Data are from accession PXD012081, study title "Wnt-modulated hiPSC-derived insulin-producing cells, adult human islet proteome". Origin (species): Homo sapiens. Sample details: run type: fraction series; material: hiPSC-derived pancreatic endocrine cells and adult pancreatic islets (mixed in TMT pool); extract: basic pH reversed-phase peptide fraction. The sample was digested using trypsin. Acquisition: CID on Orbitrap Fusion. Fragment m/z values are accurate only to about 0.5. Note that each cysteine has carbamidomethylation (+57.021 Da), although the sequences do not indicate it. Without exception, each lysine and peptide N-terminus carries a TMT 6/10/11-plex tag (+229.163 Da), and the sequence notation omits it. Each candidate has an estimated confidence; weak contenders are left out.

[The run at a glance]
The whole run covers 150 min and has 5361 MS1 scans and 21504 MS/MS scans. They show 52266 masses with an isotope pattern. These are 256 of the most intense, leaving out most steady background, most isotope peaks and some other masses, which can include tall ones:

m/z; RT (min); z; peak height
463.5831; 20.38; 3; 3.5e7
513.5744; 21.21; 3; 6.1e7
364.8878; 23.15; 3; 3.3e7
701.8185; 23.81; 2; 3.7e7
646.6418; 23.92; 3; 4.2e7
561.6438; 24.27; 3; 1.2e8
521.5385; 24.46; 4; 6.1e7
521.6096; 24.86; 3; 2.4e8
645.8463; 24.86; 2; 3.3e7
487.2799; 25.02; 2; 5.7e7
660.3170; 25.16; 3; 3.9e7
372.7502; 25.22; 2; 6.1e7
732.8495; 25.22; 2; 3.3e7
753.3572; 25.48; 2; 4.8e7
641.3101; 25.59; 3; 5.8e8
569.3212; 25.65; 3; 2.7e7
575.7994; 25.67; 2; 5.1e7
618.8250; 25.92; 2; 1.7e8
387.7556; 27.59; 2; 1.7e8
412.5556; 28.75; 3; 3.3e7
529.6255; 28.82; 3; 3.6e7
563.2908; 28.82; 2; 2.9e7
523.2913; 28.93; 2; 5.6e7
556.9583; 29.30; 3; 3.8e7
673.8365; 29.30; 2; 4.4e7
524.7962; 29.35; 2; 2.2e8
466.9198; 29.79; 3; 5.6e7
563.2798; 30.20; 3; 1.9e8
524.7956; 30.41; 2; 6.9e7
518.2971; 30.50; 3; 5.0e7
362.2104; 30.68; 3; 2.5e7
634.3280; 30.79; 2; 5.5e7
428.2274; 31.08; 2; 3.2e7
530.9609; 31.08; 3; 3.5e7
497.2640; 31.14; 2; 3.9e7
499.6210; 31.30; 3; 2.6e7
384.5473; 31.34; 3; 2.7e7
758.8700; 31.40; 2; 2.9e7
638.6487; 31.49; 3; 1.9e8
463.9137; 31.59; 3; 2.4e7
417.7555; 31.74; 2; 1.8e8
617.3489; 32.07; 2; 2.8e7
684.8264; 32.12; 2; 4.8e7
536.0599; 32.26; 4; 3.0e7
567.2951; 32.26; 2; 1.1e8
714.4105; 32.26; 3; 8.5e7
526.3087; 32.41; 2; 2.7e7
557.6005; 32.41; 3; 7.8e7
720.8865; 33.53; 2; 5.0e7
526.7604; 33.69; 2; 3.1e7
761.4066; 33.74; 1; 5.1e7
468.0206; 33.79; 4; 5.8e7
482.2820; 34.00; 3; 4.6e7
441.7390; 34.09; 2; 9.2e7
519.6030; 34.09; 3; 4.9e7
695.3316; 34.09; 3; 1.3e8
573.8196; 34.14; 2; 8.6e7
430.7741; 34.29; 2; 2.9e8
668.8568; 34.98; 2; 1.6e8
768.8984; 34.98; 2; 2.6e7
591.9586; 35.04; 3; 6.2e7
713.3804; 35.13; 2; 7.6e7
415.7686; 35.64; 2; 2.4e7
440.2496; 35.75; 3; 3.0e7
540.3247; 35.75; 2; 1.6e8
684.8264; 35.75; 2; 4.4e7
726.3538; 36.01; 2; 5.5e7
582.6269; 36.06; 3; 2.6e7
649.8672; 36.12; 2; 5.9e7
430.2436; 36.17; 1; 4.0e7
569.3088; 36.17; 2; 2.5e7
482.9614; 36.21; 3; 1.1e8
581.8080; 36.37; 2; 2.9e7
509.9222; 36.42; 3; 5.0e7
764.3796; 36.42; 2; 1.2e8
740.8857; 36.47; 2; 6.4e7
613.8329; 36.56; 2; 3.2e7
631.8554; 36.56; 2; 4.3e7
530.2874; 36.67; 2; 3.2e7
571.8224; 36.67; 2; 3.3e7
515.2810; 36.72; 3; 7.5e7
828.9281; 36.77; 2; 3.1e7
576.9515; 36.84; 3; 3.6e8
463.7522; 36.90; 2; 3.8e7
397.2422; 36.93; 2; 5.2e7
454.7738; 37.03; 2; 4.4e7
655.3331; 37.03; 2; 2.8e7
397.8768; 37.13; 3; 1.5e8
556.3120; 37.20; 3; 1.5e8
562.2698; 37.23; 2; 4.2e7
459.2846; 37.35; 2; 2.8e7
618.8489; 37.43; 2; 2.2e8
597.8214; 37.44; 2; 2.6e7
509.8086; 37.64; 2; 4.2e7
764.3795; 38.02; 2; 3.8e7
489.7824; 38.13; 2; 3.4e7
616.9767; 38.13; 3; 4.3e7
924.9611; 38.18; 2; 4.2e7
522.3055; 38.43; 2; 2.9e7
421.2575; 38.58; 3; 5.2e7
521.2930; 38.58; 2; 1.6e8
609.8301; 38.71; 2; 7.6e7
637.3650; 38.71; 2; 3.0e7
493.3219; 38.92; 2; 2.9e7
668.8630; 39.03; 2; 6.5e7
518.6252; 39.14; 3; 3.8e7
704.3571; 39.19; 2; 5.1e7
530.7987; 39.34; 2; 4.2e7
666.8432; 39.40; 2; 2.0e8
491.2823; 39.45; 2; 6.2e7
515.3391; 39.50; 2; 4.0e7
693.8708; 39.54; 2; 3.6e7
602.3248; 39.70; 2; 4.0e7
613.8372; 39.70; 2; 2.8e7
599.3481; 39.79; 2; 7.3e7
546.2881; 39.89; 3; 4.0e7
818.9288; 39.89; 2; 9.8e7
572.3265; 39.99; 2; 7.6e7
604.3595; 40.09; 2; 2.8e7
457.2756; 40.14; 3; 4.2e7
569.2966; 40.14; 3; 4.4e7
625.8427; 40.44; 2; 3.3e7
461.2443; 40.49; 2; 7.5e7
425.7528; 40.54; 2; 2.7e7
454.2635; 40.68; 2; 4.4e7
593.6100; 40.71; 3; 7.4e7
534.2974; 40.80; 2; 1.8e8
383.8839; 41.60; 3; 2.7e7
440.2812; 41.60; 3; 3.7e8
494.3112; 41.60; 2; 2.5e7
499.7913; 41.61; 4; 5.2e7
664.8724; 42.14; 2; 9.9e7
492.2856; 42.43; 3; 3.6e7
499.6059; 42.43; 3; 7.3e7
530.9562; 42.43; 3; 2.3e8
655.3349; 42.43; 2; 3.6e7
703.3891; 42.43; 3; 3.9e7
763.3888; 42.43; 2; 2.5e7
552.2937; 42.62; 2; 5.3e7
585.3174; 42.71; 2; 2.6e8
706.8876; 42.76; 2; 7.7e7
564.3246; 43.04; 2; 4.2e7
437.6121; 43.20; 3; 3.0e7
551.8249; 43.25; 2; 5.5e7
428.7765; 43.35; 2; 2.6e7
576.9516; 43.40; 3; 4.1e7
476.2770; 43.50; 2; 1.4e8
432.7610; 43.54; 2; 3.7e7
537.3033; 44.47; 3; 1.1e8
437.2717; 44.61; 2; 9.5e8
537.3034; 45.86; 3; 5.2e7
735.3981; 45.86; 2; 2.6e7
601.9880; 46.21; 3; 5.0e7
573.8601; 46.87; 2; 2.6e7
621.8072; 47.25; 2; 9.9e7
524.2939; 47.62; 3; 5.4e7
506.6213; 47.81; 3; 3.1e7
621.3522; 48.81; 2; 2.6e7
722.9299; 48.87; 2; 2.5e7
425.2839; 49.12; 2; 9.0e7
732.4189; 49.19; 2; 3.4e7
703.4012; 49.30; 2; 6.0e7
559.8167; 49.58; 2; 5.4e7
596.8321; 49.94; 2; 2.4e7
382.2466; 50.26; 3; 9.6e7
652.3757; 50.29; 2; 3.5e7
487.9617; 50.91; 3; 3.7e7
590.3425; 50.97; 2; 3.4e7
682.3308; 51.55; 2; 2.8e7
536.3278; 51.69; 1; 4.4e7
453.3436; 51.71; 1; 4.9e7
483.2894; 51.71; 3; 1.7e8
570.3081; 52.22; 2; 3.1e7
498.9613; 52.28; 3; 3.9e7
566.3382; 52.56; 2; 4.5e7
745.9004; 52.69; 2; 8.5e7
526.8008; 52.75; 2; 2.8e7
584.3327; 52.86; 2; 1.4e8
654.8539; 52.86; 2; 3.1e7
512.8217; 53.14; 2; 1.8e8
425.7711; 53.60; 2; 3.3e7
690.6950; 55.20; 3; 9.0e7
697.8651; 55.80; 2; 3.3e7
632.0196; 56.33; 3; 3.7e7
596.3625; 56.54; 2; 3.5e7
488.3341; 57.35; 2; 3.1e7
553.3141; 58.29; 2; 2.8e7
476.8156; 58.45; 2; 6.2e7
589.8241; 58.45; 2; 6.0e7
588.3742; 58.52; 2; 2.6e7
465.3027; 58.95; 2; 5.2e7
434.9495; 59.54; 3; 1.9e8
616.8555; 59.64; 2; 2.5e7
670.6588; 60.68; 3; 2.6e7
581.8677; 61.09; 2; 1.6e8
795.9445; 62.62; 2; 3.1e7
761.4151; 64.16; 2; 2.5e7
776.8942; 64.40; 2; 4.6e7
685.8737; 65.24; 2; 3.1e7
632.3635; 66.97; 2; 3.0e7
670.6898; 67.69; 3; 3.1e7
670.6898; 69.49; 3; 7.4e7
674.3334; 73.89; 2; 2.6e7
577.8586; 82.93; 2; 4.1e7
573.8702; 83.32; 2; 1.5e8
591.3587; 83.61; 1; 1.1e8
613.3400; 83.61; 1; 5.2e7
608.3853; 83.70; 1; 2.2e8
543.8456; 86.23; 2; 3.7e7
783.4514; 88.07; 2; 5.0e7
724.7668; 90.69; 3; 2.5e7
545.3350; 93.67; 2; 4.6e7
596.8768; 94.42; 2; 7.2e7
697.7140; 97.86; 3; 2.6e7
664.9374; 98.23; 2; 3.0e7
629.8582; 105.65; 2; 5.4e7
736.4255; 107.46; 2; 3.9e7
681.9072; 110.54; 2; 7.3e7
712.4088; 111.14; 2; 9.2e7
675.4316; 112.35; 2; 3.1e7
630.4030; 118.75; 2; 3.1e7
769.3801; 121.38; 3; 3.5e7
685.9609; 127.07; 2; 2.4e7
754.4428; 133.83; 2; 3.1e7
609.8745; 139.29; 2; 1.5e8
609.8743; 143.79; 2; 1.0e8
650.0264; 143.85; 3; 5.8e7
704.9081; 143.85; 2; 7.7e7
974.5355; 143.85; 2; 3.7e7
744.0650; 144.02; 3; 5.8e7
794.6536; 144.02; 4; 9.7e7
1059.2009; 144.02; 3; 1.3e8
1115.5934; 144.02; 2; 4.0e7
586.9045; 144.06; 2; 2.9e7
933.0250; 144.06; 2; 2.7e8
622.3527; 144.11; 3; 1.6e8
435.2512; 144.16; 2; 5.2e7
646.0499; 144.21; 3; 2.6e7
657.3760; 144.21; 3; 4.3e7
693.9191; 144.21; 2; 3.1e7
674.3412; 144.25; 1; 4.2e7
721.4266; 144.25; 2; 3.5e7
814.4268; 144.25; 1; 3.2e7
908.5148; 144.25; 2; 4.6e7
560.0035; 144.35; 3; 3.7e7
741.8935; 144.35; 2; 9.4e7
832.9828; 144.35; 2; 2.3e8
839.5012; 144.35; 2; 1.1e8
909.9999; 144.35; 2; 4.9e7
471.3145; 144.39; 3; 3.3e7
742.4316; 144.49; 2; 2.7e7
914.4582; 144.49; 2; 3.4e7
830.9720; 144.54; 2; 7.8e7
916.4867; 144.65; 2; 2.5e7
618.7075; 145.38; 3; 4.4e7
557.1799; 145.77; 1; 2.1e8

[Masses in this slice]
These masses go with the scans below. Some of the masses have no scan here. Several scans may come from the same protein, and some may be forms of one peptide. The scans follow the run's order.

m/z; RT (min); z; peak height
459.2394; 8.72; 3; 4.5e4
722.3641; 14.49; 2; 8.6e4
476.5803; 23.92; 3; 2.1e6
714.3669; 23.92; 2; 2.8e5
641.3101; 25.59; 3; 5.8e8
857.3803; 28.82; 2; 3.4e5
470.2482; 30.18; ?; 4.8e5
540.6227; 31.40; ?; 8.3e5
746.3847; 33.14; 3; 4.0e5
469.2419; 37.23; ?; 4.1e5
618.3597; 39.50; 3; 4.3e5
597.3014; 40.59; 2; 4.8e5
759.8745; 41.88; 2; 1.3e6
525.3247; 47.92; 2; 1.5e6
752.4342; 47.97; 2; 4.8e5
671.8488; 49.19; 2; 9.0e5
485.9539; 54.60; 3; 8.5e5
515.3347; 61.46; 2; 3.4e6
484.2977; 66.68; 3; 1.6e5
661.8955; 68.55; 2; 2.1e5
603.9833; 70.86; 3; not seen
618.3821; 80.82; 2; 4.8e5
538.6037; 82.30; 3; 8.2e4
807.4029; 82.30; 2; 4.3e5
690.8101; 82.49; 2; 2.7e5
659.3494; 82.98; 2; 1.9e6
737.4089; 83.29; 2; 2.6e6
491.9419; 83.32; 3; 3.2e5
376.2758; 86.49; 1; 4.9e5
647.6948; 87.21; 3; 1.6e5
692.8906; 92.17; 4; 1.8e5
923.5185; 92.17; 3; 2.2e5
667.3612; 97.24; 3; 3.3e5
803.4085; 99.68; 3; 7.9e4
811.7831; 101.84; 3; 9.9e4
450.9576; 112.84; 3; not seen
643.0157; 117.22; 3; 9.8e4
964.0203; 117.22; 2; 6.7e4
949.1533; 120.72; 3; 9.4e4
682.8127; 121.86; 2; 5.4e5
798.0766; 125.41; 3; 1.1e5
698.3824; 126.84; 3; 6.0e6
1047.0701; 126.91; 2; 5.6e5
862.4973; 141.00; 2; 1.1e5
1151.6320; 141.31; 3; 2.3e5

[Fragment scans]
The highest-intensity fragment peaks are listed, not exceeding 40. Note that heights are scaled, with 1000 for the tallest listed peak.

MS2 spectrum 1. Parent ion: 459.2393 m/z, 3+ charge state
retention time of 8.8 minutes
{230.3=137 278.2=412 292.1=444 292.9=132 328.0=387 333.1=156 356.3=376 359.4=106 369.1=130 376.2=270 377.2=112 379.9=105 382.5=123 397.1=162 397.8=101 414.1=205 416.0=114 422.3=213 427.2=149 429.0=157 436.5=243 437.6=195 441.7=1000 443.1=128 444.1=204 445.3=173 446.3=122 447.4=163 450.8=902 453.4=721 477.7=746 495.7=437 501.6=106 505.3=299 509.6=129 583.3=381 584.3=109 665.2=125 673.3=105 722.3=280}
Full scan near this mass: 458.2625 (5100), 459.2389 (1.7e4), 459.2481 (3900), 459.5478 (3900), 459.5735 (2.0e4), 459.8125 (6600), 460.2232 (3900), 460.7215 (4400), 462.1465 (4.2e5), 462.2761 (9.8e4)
Explained peaks:
453.4: precursor-18^3
292.1: b3^2
328.0: b4^2
583.3: b3
356.3: b5^2
505.3: y2
722.3: y4
376.2: y1
436.5: b6^2
397.1: y5^2
665.2: y3
584.3: b3 M+1
Candidate: ESHAGCEK [high]
Protein: Albumin (ALB, P02769, Bos taurus), a common contaminant

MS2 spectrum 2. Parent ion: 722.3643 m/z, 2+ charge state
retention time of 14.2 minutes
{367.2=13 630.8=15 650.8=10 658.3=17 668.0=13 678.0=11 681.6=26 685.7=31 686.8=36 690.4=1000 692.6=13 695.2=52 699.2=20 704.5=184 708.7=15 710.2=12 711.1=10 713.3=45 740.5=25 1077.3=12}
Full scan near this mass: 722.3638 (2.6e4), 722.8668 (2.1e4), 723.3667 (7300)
Explained peaks:
695.2: b4
713.3: precursor-18^2
Candidate: HQAEM(ox)ALNER [low]
Protein: SH2/SH3 adapter protein NCK1 (NCK1, P16333), if the peptide is right

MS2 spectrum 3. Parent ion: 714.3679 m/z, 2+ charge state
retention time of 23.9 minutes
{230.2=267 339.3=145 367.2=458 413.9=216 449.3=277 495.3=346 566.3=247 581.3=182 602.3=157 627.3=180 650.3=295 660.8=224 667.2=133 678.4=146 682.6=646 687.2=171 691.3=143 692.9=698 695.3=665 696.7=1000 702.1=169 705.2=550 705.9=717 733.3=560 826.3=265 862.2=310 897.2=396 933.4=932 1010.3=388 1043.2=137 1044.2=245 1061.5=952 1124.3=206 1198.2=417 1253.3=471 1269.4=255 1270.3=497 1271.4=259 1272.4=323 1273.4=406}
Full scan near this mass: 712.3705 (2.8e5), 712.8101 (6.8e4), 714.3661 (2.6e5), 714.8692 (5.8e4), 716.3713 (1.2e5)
Explained peaks:
1061.5: y9
933.4: y8
695.3: b4
733.3: y6
705.2: precursor-18^2
1253.3: b9
367.2: b1
897.2: b6
1010.3: b7
495.3: b2
862.2: y7
449.3: b6^2
826.3: b5
566.3: b3
413.9: b5^2
1124.3: b8
627.3: b9^2
602.3: y5
678.4: b4-17
339.3: a1
667.2: a4
Candidate: HQAEMALNER [high]
Protein: SH2/SH3 adapter protein NCK1 (NCK1, P16333)

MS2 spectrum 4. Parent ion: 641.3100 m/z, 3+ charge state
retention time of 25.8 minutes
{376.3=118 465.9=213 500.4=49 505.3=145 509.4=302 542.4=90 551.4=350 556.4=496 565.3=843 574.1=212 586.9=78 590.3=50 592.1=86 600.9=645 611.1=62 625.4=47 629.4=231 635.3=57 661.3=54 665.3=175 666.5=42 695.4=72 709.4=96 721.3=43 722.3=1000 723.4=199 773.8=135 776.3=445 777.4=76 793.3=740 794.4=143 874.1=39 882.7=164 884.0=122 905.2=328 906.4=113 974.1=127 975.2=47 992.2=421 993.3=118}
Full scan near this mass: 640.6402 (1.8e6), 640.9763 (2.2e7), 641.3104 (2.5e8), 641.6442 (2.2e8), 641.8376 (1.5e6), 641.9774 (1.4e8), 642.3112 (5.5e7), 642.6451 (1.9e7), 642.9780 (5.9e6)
Compared with scan 1, the neutral mass is about 546.21 Da heavier. Recurring here: scan 1's y1, y2, y3 and y4. Shifted by that mass, divided by the ion's charge: that scan's b3^2 to 565.3 (b8^2 here), b4^2 to 600.9 (b9^2 here), b5^2 to 629.4 (b10^2 here), b6^2 to 709.4 (b11^2 here).
Explained peaks:
722.3: y4
565.3: b8^2
793.3: y5
600.9: b9^2
556.4: b8-18^2
776.3: b5
992.2: b7
905.2: b6
509.4: y7^2
629.4: b10^2
465.9: y6^2
574.1: y8^2
723.4: y4 M+1
665.3: y3
505.3: y2
794.4: y5 M+1
773.8: b12^2
376.3: y1
993.3: b7 M+1
709.4: b11^2
777.4: b5 M+1
635.3: precursor-18^3
661.3: b4
590.3: b3
500.4: y7-18^2
666.5: y3 M+1
Candidate: TCVADESHAGCEK [high]
Protein: Albumin (ALB, P02769, Bos taurus), a common contaminant

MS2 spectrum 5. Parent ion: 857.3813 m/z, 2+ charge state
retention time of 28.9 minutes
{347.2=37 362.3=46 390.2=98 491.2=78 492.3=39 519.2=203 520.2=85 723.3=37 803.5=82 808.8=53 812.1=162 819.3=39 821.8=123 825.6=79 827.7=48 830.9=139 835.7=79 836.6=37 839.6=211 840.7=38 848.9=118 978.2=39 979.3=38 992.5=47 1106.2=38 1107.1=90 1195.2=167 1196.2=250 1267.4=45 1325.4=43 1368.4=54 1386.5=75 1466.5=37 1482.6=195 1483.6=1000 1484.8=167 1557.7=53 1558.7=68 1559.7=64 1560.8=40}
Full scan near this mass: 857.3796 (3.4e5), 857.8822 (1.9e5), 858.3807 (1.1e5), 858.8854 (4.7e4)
Explained peaks:
519.2: b2
1482.6: b10
1195.2: y10
390.2: b1
520.2: b2 M+1
803.5: a5
491.2: a2
362.3: a1
978.2: b6
347.2: y3
Candidate: CEPSQFQCTN(deam)GR [medium]
Protein: Very low-density lipoprotein receptor (VLDLR, P98155), if the peptide is right

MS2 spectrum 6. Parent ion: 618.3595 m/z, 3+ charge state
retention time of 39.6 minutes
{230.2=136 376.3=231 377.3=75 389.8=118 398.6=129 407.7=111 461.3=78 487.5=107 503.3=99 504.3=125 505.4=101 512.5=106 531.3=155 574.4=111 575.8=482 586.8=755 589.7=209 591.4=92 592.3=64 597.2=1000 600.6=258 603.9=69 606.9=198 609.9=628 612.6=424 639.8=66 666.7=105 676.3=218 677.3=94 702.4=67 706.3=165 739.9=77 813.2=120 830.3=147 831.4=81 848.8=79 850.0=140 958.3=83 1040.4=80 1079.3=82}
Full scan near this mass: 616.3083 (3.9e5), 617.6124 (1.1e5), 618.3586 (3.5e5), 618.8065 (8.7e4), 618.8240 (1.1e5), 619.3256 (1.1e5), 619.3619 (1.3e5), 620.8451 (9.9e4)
Explained peaks:
612.6: precursor-18^3
376.3: y1
676.3: y4
589.7: b9^2
830.3: b6
504.3: y2
574.4: b4
512.5: y7^2
503.3: b3
677.3: y4 M+1
831.4: b6 M+1
1040.4: b8
739.9: b12^2
377.3: y1 M+1
702.4: b5
639.8: b10^2
Candidate: SSVAQQPLHTAQK [high]
Protein: Glutamyl-tRNA(Gln) amidotransferase subunit B, mitochondrial (GATB, O75879)

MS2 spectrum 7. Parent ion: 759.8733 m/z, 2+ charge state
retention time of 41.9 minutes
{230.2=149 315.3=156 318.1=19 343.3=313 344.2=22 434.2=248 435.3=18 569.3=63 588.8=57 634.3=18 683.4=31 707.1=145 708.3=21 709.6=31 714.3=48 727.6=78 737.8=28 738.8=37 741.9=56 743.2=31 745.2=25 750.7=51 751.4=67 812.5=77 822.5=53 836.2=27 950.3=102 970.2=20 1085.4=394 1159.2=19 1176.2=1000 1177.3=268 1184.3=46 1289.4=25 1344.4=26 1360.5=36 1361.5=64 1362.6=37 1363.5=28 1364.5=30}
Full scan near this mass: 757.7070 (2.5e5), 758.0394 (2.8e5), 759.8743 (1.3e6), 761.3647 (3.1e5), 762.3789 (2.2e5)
Explained peaks:
1176.2: y10
1085.4: b8
343.3: b1
1177.3: y10 M+1
434.2: y3
315.3: a1
707.1: y6
950.3: y8
812.5: b5
569.3: b3
588.8: y10^2
683.4: b4
836.2: y7
1344.4: b10
708.3: y6 M+1
318.1: y2-17
435.3: y3 M+1
Candidate: IPENESADVCR [high]
Protein: Plexin-C1 (PLXNC1, O60486)

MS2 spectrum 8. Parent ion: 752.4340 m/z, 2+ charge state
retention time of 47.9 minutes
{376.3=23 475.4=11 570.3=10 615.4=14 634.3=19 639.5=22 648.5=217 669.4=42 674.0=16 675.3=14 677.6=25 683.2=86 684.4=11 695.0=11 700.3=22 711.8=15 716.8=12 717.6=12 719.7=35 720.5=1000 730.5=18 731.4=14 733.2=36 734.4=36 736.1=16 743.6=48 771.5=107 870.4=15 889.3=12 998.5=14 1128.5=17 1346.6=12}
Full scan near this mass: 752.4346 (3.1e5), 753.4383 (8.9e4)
Explained peaks:
771.5: y5
743.6: precursor-18^2
733.2: b4
376.3: y1
1128.5: b8
Candidate: M(ox)EQVPAQVK [fairly high]
Protein: Threonylcarbamoyladenosine tRNA methylthiotransferase (CDKAL1, Q5VV42)

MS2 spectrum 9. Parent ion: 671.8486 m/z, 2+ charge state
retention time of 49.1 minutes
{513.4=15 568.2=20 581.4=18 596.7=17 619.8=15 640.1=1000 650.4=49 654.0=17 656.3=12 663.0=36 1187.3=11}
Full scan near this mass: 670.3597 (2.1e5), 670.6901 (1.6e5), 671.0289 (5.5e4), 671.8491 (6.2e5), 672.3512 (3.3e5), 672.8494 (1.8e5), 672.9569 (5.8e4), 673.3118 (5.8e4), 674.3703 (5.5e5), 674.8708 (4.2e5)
Explained peaks:
663.0: precursor-18^2
Candidate: GPEM(ox)FCK [low]
Protein: Laminin subunit alpha-1 (LAMA1, P25391), if the peptide is right

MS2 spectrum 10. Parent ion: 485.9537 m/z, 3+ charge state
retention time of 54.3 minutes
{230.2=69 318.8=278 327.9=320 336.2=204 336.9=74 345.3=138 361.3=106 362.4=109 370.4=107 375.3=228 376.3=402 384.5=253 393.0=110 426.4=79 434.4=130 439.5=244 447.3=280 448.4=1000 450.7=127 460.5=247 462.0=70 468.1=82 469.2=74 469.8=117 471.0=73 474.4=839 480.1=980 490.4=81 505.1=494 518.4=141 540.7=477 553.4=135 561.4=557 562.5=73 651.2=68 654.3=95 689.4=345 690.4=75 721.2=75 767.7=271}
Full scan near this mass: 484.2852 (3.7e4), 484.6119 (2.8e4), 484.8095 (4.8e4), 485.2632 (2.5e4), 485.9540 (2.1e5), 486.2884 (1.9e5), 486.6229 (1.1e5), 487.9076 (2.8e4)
Explained peaks:
448.4: b5^2
480.1: precursor-18^3
561.4: y3
540.7: b7^2
376.3: y1
689.4: y4
327.9: b3^2
384.5: b4^2
439.5: b5-18^2
375.3: b4-18^2
345.3: y4^2
553.4: b2
654.3: b3
490.4: y2
690.4: y4 M+1
562.5: y3 M+1
Candidate: WHTLQANK [high]
Protein: Laminin subunit alpha-1 (LAMA1, P25391)

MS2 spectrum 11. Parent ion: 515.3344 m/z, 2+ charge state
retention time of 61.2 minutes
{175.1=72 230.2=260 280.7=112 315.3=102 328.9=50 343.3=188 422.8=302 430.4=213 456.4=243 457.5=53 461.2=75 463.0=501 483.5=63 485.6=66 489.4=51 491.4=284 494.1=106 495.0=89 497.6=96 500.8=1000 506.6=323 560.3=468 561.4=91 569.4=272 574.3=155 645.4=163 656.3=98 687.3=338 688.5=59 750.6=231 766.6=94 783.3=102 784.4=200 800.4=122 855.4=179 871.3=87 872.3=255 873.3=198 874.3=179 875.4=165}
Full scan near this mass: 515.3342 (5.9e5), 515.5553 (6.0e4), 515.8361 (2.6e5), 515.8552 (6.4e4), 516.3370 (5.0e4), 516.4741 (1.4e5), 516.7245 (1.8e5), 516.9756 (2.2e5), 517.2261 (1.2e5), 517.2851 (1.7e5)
Explained peaks:
687.3: y6
506.6: precursor-18^2
569.4: b3
456.4: b2
784.4: b5
343.3: b1
855.4: b6
574.3: y5
315.3: a1
656.3: b4
766.6: b5-18
461.2: y4
175.1: y1
688.5: y6 M+1
457.5: b2 M+1
Candidate: LLISQAR [fairly high]; or ILLSQAR [very low]
The I/L forms fit the peaks equally well.
Protein: Laminin subunit alpha-1 (LAMA1, P25391) (or a close relative)

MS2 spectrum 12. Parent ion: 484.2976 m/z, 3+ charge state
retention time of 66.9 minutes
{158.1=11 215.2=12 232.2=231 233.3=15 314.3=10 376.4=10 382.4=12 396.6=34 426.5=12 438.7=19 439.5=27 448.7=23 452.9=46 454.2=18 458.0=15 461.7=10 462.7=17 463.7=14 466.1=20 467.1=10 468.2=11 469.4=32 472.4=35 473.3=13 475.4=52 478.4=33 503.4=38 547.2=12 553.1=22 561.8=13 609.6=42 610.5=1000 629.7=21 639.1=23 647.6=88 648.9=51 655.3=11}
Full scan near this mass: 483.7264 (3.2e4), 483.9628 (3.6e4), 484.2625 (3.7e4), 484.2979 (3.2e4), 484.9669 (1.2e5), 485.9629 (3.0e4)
Explained peaks:
610.5: b7^2
232.2: y2
452.9: b4^2
503.4: b5^2
478.4: precursor-18^3
639.1: b8^2
553.1: b6^2
Candidate: KGFITVDGR [high]
Protein: Laminin subunit alpha-1 (LAMA1, P25391)

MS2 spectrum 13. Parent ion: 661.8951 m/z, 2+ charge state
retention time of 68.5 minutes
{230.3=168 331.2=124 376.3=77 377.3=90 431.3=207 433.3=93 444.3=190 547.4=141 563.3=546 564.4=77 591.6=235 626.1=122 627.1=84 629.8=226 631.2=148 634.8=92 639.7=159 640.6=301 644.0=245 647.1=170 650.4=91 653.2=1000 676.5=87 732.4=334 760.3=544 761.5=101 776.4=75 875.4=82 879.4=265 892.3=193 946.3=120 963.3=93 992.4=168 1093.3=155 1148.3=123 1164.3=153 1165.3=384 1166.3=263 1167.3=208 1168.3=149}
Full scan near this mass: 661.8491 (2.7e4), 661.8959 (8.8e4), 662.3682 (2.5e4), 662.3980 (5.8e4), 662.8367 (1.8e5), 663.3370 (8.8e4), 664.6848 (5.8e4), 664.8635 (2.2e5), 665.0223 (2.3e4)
Explained peaks:
653.2: precursor-18^2
563.3: a3
732.4: y5
879.4: y6
444.3: b2
547.4: y3
331.2: b1
433.3: y2
376.3: y1
776.4: b5
Candidate: TLFGQNGK [high]
Protein: Nuclear pore complex protein Nup88 (NUP88, Q99567)

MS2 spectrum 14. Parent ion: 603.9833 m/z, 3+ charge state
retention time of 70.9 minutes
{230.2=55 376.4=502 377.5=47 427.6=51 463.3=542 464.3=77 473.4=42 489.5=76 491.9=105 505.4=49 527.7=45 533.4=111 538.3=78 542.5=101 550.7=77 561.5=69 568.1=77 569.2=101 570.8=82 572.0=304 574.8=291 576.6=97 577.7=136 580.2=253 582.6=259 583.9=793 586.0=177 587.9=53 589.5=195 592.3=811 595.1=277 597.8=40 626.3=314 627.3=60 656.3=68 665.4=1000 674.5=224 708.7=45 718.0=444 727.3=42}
Explained peaks:
665.4: b9-18^2
583.9: b8-18^2
463.3: y2
376.4: y1
718.0: b10^2
626.3: y3
674.5: b9^2
533.4: a3 or b7-18^2
491.9: b6^2
542.5: b7^2
464.3: y2 M+1
561.5: b3
627.3: y3 M+1
377.5: y1 M+1
Candidate: AIM(ox)YEETTYSK [fairly high]
Protein: DNA mismatch repair protein Msh6 (MSH6, P52701)

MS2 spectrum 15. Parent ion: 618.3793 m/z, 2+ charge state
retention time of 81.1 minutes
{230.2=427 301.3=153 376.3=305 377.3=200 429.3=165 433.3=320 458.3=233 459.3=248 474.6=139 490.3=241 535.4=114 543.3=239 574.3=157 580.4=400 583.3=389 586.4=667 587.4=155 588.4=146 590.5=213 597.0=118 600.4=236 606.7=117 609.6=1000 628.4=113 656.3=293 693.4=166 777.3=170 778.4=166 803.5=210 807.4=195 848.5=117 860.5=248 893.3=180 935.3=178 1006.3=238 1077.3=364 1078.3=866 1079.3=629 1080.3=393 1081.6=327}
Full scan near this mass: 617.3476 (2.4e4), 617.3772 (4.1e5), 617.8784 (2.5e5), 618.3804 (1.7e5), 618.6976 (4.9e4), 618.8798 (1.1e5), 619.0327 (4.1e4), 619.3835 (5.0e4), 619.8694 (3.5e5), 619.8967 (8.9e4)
Explained peaks:
609.6: precursor-18^2
580.4: y3
433.3: y2
376.3: y1
656.3: b4
860.5: b6
543.3: b3
803.5: b5
807.4: y5
693.4: y4
429.3: b2
301.3: b1
628.4: a4
Candidate: AQNLFGK [high]
Protein: GRAM domain-containing protein 4 (GRAMD4, Q6IC98)

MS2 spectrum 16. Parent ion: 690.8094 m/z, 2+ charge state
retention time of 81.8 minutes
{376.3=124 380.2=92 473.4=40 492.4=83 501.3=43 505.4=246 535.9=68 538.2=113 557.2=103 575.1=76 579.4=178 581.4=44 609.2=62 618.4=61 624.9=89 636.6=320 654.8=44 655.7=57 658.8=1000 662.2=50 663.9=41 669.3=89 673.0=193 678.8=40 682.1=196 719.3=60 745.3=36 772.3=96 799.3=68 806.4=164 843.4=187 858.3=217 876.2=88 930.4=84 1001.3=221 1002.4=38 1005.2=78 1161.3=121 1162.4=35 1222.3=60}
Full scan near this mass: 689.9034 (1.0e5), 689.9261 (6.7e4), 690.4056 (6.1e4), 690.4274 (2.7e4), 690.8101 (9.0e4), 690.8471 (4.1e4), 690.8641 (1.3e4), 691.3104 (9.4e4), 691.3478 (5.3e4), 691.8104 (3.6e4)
Explained peaks:
1001.3: b7
843.4: b5
1161.3: b8
538.2: y5
772.3: b4
380.2: y3
930.4: b6
609.2: y6
1002.4: b7 M+1
1162.4: b8 M+1
Candidate: FM(ox)TFASACSN [high]
Protein: WD repeat-containing protein 82 (WDR82, Q6UXN9)

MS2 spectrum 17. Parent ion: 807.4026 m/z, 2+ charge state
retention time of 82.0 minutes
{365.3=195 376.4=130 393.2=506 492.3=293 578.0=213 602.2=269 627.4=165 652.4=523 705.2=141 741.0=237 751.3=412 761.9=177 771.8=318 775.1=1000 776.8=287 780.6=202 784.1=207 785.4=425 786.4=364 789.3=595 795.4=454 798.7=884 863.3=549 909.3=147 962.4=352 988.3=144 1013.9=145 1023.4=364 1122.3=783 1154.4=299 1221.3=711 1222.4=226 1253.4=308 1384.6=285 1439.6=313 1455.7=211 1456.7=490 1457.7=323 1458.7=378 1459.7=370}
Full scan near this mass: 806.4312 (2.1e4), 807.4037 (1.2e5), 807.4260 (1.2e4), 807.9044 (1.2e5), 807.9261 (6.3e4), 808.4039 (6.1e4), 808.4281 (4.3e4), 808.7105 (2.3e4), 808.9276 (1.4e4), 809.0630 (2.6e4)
Explained peaks:
798.7: precursor-18^2
1122.3: y10
1221.3: y11
863.3: y8
652.4: b3
393.2: b1
751.3: b4
1023.4: b7
962.4: y9
1439.6: b11
1253.4: b9
1154.4: b8
492.3: b2
602.2: y11-18^2
1222.4: y11 M+1
365.3: a1
909.3: b6
705.2: y6
Candidate: YVCVGTNMVGER [high]
Protein: Roundabout homolog 1 (ROBO1, Q9Y6N7)

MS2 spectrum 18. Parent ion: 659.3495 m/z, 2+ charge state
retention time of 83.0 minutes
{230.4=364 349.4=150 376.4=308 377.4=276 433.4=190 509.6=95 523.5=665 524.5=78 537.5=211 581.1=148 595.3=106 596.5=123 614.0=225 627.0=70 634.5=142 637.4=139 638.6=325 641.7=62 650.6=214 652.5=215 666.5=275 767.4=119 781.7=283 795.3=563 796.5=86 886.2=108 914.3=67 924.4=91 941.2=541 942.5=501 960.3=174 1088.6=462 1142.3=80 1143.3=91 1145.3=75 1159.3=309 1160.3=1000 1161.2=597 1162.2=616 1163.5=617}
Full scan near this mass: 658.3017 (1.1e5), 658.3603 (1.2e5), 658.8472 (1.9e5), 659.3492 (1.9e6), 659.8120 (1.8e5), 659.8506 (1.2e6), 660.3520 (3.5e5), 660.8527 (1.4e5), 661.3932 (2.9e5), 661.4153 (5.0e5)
Explained peaks:
523.5: y2
795.3: b5
941.2: y6
376.4: y1
666.5: b4
652.5: y3
650.6: precursor-18^2
349.4: a1
634.5: y3-18
767.4: a5
595.3: b3
924.4: b6-18 or y6-17
524.5: y2 M+1
Candidate: FAM(ox)AEM(ox)K [low]
Protein: Cytochrome P450 4F2 (CYP4F2, P78329) (or a close relative), if the peptide is right

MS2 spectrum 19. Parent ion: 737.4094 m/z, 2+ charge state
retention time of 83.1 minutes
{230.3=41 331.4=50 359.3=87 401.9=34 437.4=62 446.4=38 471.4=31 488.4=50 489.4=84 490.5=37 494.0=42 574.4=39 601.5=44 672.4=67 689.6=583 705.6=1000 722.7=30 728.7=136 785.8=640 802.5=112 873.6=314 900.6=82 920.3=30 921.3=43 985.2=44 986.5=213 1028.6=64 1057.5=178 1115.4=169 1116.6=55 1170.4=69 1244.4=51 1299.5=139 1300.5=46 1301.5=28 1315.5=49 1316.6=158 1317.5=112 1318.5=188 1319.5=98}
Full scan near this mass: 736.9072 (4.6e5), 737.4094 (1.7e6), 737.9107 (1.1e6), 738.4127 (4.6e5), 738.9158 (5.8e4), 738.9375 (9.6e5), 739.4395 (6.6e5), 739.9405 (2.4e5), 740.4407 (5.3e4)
Explained peaks:
785.8: y7
689.6: b4
873.6: b6
986.5: b7
1057.5: b8
1115.4: y10
1299.5: b10
728.7: precursor-18^2
802.5: b5
359.3: b1
900.6: y8
1028.6: y9
331.4: a1
488.4: y4
1300.5: b10 M+1
601.5: y5
574.4: b3
446.4: b2
471.4: y4-17
Candidate: ESQDLAIAIER [high]
Protein: Laminin subunit alpha-1 (LAMA1, P25391)

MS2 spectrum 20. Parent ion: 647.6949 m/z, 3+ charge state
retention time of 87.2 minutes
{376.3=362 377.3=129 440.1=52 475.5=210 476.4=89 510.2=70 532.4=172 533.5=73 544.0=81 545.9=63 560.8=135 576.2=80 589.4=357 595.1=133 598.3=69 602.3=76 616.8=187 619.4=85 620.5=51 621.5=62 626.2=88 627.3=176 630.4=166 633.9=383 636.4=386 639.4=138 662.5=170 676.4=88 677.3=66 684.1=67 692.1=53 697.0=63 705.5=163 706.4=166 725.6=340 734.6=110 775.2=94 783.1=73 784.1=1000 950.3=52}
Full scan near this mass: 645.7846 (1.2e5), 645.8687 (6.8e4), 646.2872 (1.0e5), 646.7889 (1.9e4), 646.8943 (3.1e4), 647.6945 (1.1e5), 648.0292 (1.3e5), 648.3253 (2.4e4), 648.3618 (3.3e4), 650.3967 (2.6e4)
Explained peaks:
376.3: y1
475.5: y2
532.4: y3
705.5: b13^2
377.3: y1 M+1
775.2: y15^2
476.4: y2 M+1
676.4: y5
619.4: y4
533.5: y3 M+1
Candidate: YSVEVAASTGAGSGVK [fairly high]
Protein: Roundabout homolog 1 (ROBO1, Q9Y6N7)

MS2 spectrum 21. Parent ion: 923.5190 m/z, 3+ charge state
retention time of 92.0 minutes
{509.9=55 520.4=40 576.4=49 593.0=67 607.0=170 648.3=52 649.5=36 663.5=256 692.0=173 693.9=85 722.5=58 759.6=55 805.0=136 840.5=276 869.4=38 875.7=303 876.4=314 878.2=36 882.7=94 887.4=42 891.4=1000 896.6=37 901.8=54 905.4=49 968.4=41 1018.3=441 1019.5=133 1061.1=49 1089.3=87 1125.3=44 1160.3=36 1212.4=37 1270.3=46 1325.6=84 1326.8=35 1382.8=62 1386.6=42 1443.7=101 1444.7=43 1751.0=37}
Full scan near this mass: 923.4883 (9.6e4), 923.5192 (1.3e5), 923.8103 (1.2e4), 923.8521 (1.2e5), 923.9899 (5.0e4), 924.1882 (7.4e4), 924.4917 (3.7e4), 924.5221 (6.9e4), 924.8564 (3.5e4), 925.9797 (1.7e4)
Explained peaks:
1018.3: y9
876.4: b14^2
840.5: b13^2
663.5: b9^2
692.0: b10^2
607.0: b8^2
805.0: b12^2
1019.5: y9 M+1
1443.7: y14
1089.3: y10 or b19^2
693.9: y13^2
1325.6: b9
1382.8: b10
722.5: y14^2
509.9: y9^2
648.3: y5
1061.1: b18^2
1125.3: b20^2
1444.7: y14 M+1
1386.6: y13
520.4: y3
1751.0: b14
1160.3: y11
1326.8: b9 M+1
Candidate: KASAEGPLLGPEAAPSGEGAGSK [fairly high]
Protein: Protein cholesin (CHLSN, Q9BRJ6)

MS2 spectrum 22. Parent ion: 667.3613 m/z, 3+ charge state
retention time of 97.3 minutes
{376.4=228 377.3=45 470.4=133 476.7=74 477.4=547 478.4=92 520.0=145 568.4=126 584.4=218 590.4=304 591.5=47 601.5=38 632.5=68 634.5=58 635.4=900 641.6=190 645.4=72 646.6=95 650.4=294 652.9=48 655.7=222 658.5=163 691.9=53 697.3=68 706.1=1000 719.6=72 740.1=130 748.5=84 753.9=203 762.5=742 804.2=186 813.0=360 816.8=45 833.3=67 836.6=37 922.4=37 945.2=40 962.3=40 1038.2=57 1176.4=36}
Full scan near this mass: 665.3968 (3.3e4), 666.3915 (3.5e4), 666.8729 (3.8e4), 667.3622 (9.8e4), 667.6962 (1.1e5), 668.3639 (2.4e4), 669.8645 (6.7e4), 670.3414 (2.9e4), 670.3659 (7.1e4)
Explained peaks:
706.1: b10^2
762.5: b11^2
477.4: y2
813.0: b12^2
590.4: y3
376.4: y1
584.4: b8^2
641.6: b9^2
804.2: b12-18^2
520.0: b7^2
470.4: b6^2
478.4: y2 M+1
719.6: y4
632.5: b9-18^2
591.5: y3 M+1
377.3: y1 M+1
922.4: b6-17
Candidate: HSDLQEVENEITK [high]
Protein: Protein HEG homolog 1 (HEG1, Q9ULI3)

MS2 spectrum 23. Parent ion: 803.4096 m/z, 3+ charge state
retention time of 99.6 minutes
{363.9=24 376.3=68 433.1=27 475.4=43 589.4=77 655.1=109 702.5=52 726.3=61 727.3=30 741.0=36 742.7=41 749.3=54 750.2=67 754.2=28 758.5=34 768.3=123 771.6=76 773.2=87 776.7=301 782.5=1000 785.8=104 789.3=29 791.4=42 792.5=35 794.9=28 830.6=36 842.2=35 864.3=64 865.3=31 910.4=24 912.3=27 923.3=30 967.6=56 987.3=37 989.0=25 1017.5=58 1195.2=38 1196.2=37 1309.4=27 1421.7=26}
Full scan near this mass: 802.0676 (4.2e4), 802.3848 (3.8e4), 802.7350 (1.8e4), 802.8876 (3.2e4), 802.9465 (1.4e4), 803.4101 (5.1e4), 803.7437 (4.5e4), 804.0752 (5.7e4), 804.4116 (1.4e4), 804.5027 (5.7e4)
Explained peaks:
768.3: b11^2
655.1: b9^2
773.2: y11^2
376.3: y1
864.3: b5
726.3: y4
967.6: b14^2
749.3: b4
475.4: y2
987.3: y6
830.6: y12^2
865.3: b5 M+1
727.3: y4 M+1
1421.7: b10
910.4: b13^2
Candidate: QYLDDCGNIINM(ox)HNVK [high]
Protein: Cyclin-dependent kinase 16 (CDK16, Q00536)

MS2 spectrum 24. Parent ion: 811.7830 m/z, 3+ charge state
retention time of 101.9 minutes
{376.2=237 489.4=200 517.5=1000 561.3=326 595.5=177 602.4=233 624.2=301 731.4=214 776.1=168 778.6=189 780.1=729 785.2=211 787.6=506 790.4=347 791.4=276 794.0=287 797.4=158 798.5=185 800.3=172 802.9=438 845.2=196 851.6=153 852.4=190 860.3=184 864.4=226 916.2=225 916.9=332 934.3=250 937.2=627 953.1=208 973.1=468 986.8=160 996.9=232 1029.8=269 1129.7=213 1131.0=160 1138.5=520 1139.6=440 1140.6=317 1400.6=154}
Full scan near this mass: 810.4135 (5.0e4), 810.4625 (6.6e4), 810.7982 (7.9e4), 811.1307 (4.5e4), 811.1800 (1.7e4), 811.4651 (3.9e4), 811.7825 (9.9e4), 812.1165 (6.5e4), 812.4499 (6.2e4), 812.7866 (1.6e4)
Explained peaks:
517.5: b5^2
937.2: y13^2
787.6: b11^2
973.1: b14^2
916.9: b13^2
561.3: b3
624.2: b8^2
1029.8: b15^2
376.2: y1
602.4: y3
731.4: y4
489.4: y2
778.6: b11-18^2
860.3: y5
595.5: b7^2
1400.6: y11
Candidate: SEDKDVGGPTEEELLK [high]
Protein: BTB/POZ domain-containing protein KCTD3 (KCTD3, Q9Y597)

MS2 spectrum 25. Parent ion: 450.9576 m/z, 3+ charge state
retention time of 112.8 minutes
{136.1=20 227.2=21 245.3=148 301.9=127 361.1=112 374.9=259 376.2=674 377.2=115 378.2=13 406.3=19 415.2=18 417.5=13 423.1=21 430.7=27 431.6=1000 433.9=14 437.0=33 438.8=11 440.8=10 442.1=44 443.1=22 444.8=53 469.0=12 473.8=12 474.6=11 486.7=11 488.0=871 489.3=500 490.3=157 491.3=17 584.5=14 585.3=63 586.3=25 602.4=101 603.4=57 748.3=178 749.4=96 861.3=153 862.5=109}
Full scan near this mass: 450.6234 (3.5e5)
Explained peaks:
431.6: b5^2 or y5^2
488.0: b6^2
376.2: y1
489.3: y2 or b2
245.3: y2^2 or b2^2
301.9: b3^2
377.2: y1 M+1
602.4: b3
585.3: b3-17
586.3: b3-17 M+1
Candidate: QMLLFLK [medium]; or IGQGYLIK with an M+1 precursor [very low]
The fragments do not clearly separate these candidates.
Protein: Transcription termination factor 3, mitochondrial (MTERF3, Q96E29), if the peptide is right

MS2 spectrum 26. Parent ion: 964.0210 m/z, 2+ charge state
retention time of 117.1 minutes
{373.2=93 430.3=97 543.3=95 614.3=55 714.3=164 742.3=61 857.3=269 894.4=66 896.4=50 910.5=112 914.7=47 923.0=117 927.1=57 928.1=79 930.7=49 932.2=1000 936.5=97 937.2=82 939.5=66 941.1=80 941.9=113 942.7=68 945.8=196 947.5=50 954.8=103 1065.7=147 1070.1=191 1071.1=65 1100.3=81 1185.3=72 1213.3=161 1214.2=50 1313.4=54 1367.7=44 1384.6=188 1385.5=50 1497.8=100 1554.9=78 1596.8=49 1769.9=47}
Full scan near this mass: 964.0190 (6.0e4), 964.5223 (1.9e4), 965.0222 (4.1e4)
Explained peaks:
857.3: b6
1384.6: y12
714.3: y6
1213.3: b9
954.8: precursor-18^2
1497.8: y13
430.3: b2
543.3: b3
373.2: y3
1100.3: b8
1554.9: b12
742.3: b5
614.3: b4
1313.4: y11
1385.5: y12 M+1
1214.2: b9 M+1
1596.8: y14
1367.7: y12-17
Candidate: TVIAQDENLPEDVVR [high]
Protein: Serine/threonine-protein kinase ULK4 (ULK4, Q96C45)

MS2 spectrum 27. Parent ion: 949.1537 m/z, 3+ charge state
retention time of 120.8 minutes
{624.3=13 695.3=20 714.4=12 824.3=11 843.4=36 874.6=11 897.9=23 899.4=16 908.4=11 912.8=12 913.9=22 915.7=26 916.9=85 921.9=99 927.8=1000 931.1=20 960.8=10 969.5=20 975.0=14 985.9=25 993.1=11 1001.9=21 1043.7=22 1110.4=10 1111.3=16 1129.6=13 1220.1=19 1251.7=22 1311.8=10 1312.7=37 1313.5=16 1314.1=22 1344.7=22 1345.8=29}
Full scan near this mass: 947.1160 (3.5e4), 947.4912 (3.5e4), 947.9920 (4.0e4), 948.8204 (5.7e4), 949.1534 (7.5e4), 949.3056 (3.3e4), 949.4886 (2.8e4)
Explained peaks:
843.4: b5
1251.7: y18^2
Candidate: INQEEQRPVQMM(ox)YQEATFK with an M+1 precursor [low]; or INQEEQRPVQM(ox)MYQEATFK with an M+1 precursor [very low]; or INQEEQRP(ox)VQMMYQEATFK with an M+1 precursor [very low]
Same sequence; the site is what is uncertain.
Protein: Serpin B9 (SERPINB9, P50453)

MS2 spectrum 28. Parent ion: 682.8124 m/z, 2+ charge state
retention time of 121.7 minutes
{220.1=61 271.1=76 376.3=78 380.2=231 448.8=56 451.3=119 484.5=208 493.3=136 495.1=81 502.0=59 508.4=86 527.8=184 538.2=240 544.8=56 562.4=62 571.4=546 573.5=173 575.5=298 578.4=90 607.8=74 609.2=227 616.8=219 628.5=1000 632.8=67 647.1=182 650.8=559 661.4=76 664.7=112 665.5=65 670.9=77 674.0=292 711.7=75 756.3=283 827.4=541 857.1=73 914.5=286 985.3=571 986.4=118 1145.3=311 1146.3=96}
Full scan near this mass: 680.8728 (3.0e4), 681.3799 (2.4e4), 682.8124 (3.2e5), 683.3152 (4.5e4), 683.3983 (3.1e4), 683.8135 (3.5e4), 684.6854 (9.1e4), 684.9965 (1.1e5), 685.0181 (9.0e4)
Relative to scan 16, the neutral mass is about 15.99 Da lighter. Shared peaks include that scan's y3 and y5. Moved by the same mass: that scan's b5 to 827.4, b6 to 914.5, b7 to 985.3, b8 to 1145.3.
Explained peaks:
985.3: b7
827.4: b5
1145.3: b8
674.0: precursor-18^2
914.5: b6
756.3: y7 or b4
538.2: y5
380.2: y3
609.2: y6 or b3
451.3: y4
986.4: b7 M+1
1146.3: b8 M+1
508.4: b2
220.1: y2
Candidate: FMTFASACSN [high]
Protein: WD repeat-containing protein 82 (WDR82, Q6UXN9)

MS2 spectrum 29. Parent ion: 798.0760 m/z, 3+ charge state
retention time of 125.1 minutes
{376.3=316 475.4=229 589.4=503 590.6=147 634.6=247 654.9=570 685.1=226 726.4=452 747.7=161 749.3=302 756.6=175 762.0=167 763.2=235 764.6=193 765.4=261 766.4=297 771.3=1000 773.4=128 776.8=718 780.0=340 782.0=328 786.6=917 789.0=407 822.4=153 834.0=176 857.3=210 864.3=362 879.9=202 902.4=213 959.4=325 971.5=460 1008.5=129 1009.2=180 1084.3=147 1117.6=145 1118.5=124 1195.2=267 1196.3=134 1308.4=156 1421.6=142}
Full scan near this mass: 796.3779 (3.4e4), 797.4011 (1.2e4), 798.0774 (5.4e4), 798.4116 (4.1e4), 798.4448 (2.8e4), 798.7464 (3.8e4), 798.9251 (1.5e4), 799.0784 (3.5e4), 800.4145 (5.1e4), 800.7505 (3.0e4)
Against scan 23, this peptide measures about 16.00 Da lighter. The peaks in common include that scan's b4, b5, b9^2, b10, y1, y2 and y4. Moved by the same mass, divided by the ion's charge: that scan's b13^2 to 902.4, b14^2 to 959.4, y6 to 971.5, y11^2 to 765.4, y12^2 to 822.4.
Explained peaks:
654.9: b9^2
589.4: y3
971.5: y6
726.4: y4
864.3: b5
959.4: b14^2
376.3: y1
749.3: b4
765.4: y11^2
634.6: b3
475.4: y2
685.1: y10^2
902.4: b13^2
857.3: y5
879.9: y13^2
1009.2: b15^2 or y15-18^2
834.0: b12^2
1308.4: b9
822.4: y12^2
590.6: y3 M+1
1421.6: b10
Candidate: QYLDDCGNIINMHNVK [high]
Protein: Cyclin-dependent kinase 16 (CDK16, Q00536)

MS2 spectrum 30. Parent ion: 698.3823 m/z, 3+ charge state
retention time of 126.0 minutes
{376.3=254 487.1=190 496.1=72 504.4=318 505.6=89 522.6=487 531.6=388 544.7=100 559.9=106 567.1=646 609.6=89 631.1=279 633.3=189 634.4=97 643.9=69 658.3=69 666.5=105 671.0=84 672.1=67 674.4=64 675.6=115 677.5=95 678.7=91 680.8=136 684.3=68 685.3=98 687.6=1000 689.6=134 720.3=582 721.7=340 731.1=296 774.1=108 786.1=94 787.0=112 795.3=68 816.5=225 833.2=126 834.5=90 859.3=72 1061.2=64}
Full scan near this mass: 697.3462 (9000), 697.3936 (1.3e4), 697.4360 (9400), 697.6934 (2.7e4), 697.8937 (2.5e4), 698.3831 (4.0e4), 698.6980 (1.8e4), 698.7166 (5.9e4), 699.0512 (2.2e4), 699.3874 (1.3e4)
Explained peaks:
687.6: b11^2
567.1: b9^2
720.3: y4
522.6: b8-18^2
531.6: b8^2
721.7: b12-18^2
504.4: y2
731.1: b12^2
631.1: b10^2
376.3: y1
816.5: y5-17
633.3: y3
833.2: y5
634.4: y3 M+1
859.3: b14^2
496.1: b7^2
658.3: b4-17
795.3: b13^2
Candidate: SWTAVDTAAQISEQK [high]
Protein: HLA class I histocompatibility antigen, alpha chain E (HLA-E, P13747)

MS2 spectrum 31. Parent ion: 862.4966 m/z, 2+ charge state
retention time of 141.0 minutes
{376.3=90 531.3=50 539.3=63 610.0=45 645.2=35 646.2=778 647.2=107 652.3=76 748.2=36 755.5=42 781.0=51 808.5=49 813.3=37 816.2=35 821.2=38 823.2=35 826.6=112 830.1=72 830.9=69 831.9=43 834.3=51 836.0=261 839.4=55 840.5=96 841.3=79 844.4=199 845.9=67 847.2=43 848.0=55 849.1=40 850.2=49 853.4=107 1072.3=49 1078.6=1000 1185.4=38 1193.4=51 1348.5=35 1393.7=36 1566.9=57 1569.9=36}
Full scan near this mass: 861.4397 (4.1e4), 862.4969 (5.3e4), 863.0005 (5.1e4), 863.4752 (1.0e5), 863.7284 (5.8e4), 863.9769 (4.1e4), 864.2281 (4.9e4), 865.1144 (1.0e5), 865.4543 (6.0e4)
Explained peaks:
1078.6: y7
646.2: b4
853.4: precursor-18^2
647.2: b4 M+1
376.3: y1
652.3: y3
539.3: y2
1193.4: y8
531.3: b3
1393.7: y10
1348.5: b10
Candidate: TSLDPSLEIYK [high]
Protein: Coiled-coil domain-containing protein 134 (CCDC134, Q9H6E4)

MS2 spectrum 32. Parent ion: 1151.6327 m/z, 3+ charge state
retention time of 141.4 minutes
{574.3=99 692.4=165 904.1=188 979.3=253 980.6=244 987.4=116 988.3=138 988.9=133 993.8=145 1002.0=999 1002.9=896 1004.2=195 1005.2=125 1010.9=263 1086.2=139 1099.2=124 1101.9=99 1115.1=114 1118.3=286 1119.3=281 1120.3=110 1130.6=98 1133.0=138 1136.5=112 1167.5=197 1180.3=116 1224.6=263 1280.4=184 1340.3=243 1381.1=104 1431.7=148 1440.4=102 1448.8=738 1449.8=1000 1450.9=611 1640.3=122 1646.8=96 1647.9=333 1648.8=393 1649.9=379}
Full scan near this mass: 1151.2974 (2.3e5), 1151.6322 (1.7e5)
Explained peaks:
1002.0: b14^2
1448.8: y12
1118.3: b8
1010.9: y15^2
1224.6: y19^2
979.3: y7
1167.5: y18^2
1004.2: b7
1280.4: y10
692.4: y4
1431.7: b11 or y12-17
1086.2: b16^2
1005.2: b7 M+1
987.4: b7-17
1180.3: b18^2
1136.5: b17^2
Candidate: SQESLTENPSETLKPATSISSISQTK with an M+2 precursor [medium]; or SQESLTENPSETLKPATSISSISQ(deam)TK with an M+1 precursor [very low]
The 1 Da shift has two readings: isotope or deamidation.
Protein: Neurobeachin (NBEA, Q8NFP9)

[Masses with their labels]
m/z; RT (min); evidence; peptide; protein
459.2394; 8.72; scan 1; ESHAGCEK; ALB of Bos taurus, a contaminant
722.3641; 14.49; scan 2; HQAEM(ox)ALNER (uncertain); NCK1, if the peptide is right
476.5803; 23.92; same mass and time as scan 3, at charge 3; HQAEMALNER; NCK1
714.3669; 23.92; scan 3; HQAEMALNER; NCK1
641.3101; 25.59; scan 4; TCVADESHAGCEK; ALB of Bos taurus, a contaminant
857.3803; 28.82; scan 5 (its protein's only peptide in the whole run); CEPSQFQCTN(deam)GR (uncertain); VLDLR, if the peptide is right (rests on one peptide)
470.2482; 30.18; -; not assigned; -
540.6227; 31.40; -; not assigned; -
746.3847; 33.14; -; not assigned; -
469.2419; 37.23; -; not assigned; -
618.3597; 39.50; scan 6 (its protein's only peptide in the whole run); SSVAQQPLHTAQK; GATB (rests on one peptide)
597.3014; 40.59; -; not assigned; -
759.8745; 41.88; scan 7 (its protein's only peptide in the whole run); IPENESADVCR; PLXNC1 (rests on one peptide)
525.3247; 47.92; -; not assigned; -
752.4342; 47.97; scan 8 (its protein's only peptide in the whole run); M(ox)EQVPAQVK; CDKAL1 (rests on one peptide)
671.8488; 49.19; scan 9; GPEM(ox)FCK (uncertain); LAMA1, if the peptide is right
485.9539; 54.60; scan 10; WHTLQANK; LAMA1
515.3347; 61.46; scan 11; LLISQAR; LAMA1 (or a close relative)
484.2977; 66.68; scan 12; KGFITVDGR; LAMA1
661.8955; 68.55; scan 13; TLFGQNGK; NUP88
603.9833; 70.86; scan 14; AIM(ox)YEETTYSK; MSH6
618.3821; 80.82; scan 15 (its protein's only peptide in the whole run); AQNLFGK; GRAMD4 (rests on one peptide)
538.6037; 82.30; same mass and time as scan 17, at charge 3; YVCVGTNMVGER; ROBO1
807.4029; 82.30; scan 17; YVCVGTNMVGER; ROBO1
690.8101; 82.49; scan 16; FM(ox)TFASACSN; WDR82
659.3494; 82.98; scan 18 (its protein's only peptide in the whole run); FAM(ox)AEM(ox)K (only a guess); CYP4F2 (or a close relative), if the peptide is right (rests on one peptide)
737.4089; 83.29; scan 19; ESQDLAIAIER; LAMA1
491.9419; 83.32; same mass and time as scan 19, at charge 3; ESQDLAIAIER; LAMA1
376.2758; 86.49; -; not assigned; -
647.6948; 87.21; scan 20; YSVEVAASTGAGSGVK; ROBO1
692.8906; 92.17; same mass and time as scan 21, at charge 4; KASAEGPLLGPEAAPSGEGAGSK; CHLSN
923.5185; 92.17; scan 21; KASAEGPLLGPEAAPSGEGAGSK; CHLSN
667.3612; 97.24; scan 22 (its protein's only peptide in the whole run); HSDLQEVENEITK; HEG1 (rests on one peptide)
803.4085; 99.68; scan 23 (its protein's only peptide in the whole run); QYLDDCGNIINM(ox)HNVK; CDK16 (rests on one peptide)
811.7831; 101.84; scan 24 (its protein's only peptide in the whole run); SEDKDVGGPTEEELLK; KCTD3 (rests on one peptide)
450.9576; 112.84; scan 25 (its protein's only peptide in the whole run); QMLLFLK (uncertain); MTERF3, if the peptide is right (rests on one peptide)
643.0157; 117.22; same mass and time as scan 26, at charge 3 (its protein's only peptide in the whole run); TVIAQDENLPEDVVR; ULK4 (rests on one peptide)
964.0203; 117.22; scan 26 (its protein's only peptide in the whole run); TVIAQDENLPEDVVR; ULK4 (rests on one peptide)
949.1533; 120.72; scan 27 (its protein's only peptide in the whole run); INQEEQRPVQMM(ox)YQEATFK with an M+1 precursor (site uncertain); SERPINB9 (rests on one peptide)
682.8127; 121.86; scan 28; FMTFASACSN; WDR82
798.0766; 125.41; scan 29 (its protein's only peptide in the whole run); QYLDDCGNIINMHNVK; CDK16 (rests on one peptide)
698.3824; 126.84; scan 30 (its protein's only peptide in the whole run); SWTAVDTAAQISEQK; HLA-E (rests on one peptide)
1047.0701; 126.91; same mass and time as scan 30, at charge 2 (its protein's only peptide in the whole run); SWTAVDTAAQISEQK; HLA-E (rests on one peptide)
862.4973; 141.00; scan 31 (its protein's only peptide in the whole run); TSLDPSLEIYK; CCDC134 (rests on one peptide)
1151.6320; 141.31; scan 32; SQESLTENPSETLKPATSISSISQTK with an M+2 precursor (uncertain); NBEA

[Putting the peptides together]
- Scans 1 and 4: 2 peptides of Albumin (ALB, P02769, Bos taurus), a common contaminant. These scans cover residues 76-88 of its 607 residues.
- Scans 10, 11, 12 and 19: 4 peptides of Laminin subunit alpha-1 (LAMA1, P25391). These scans cover residues 1653-1663, 2104-2110, 2808-2816 and 2977-2984 of its 3075 residues. 1 of the peptides could also come from a close relative. Scan 9 may belong here too.
- Scans 17 and 20: 2 peptides of Roundabout homolog 1 (ROBO1, Q9Y6N7). These scans cover residues 238-249 and 848-863 of its 1651 residues.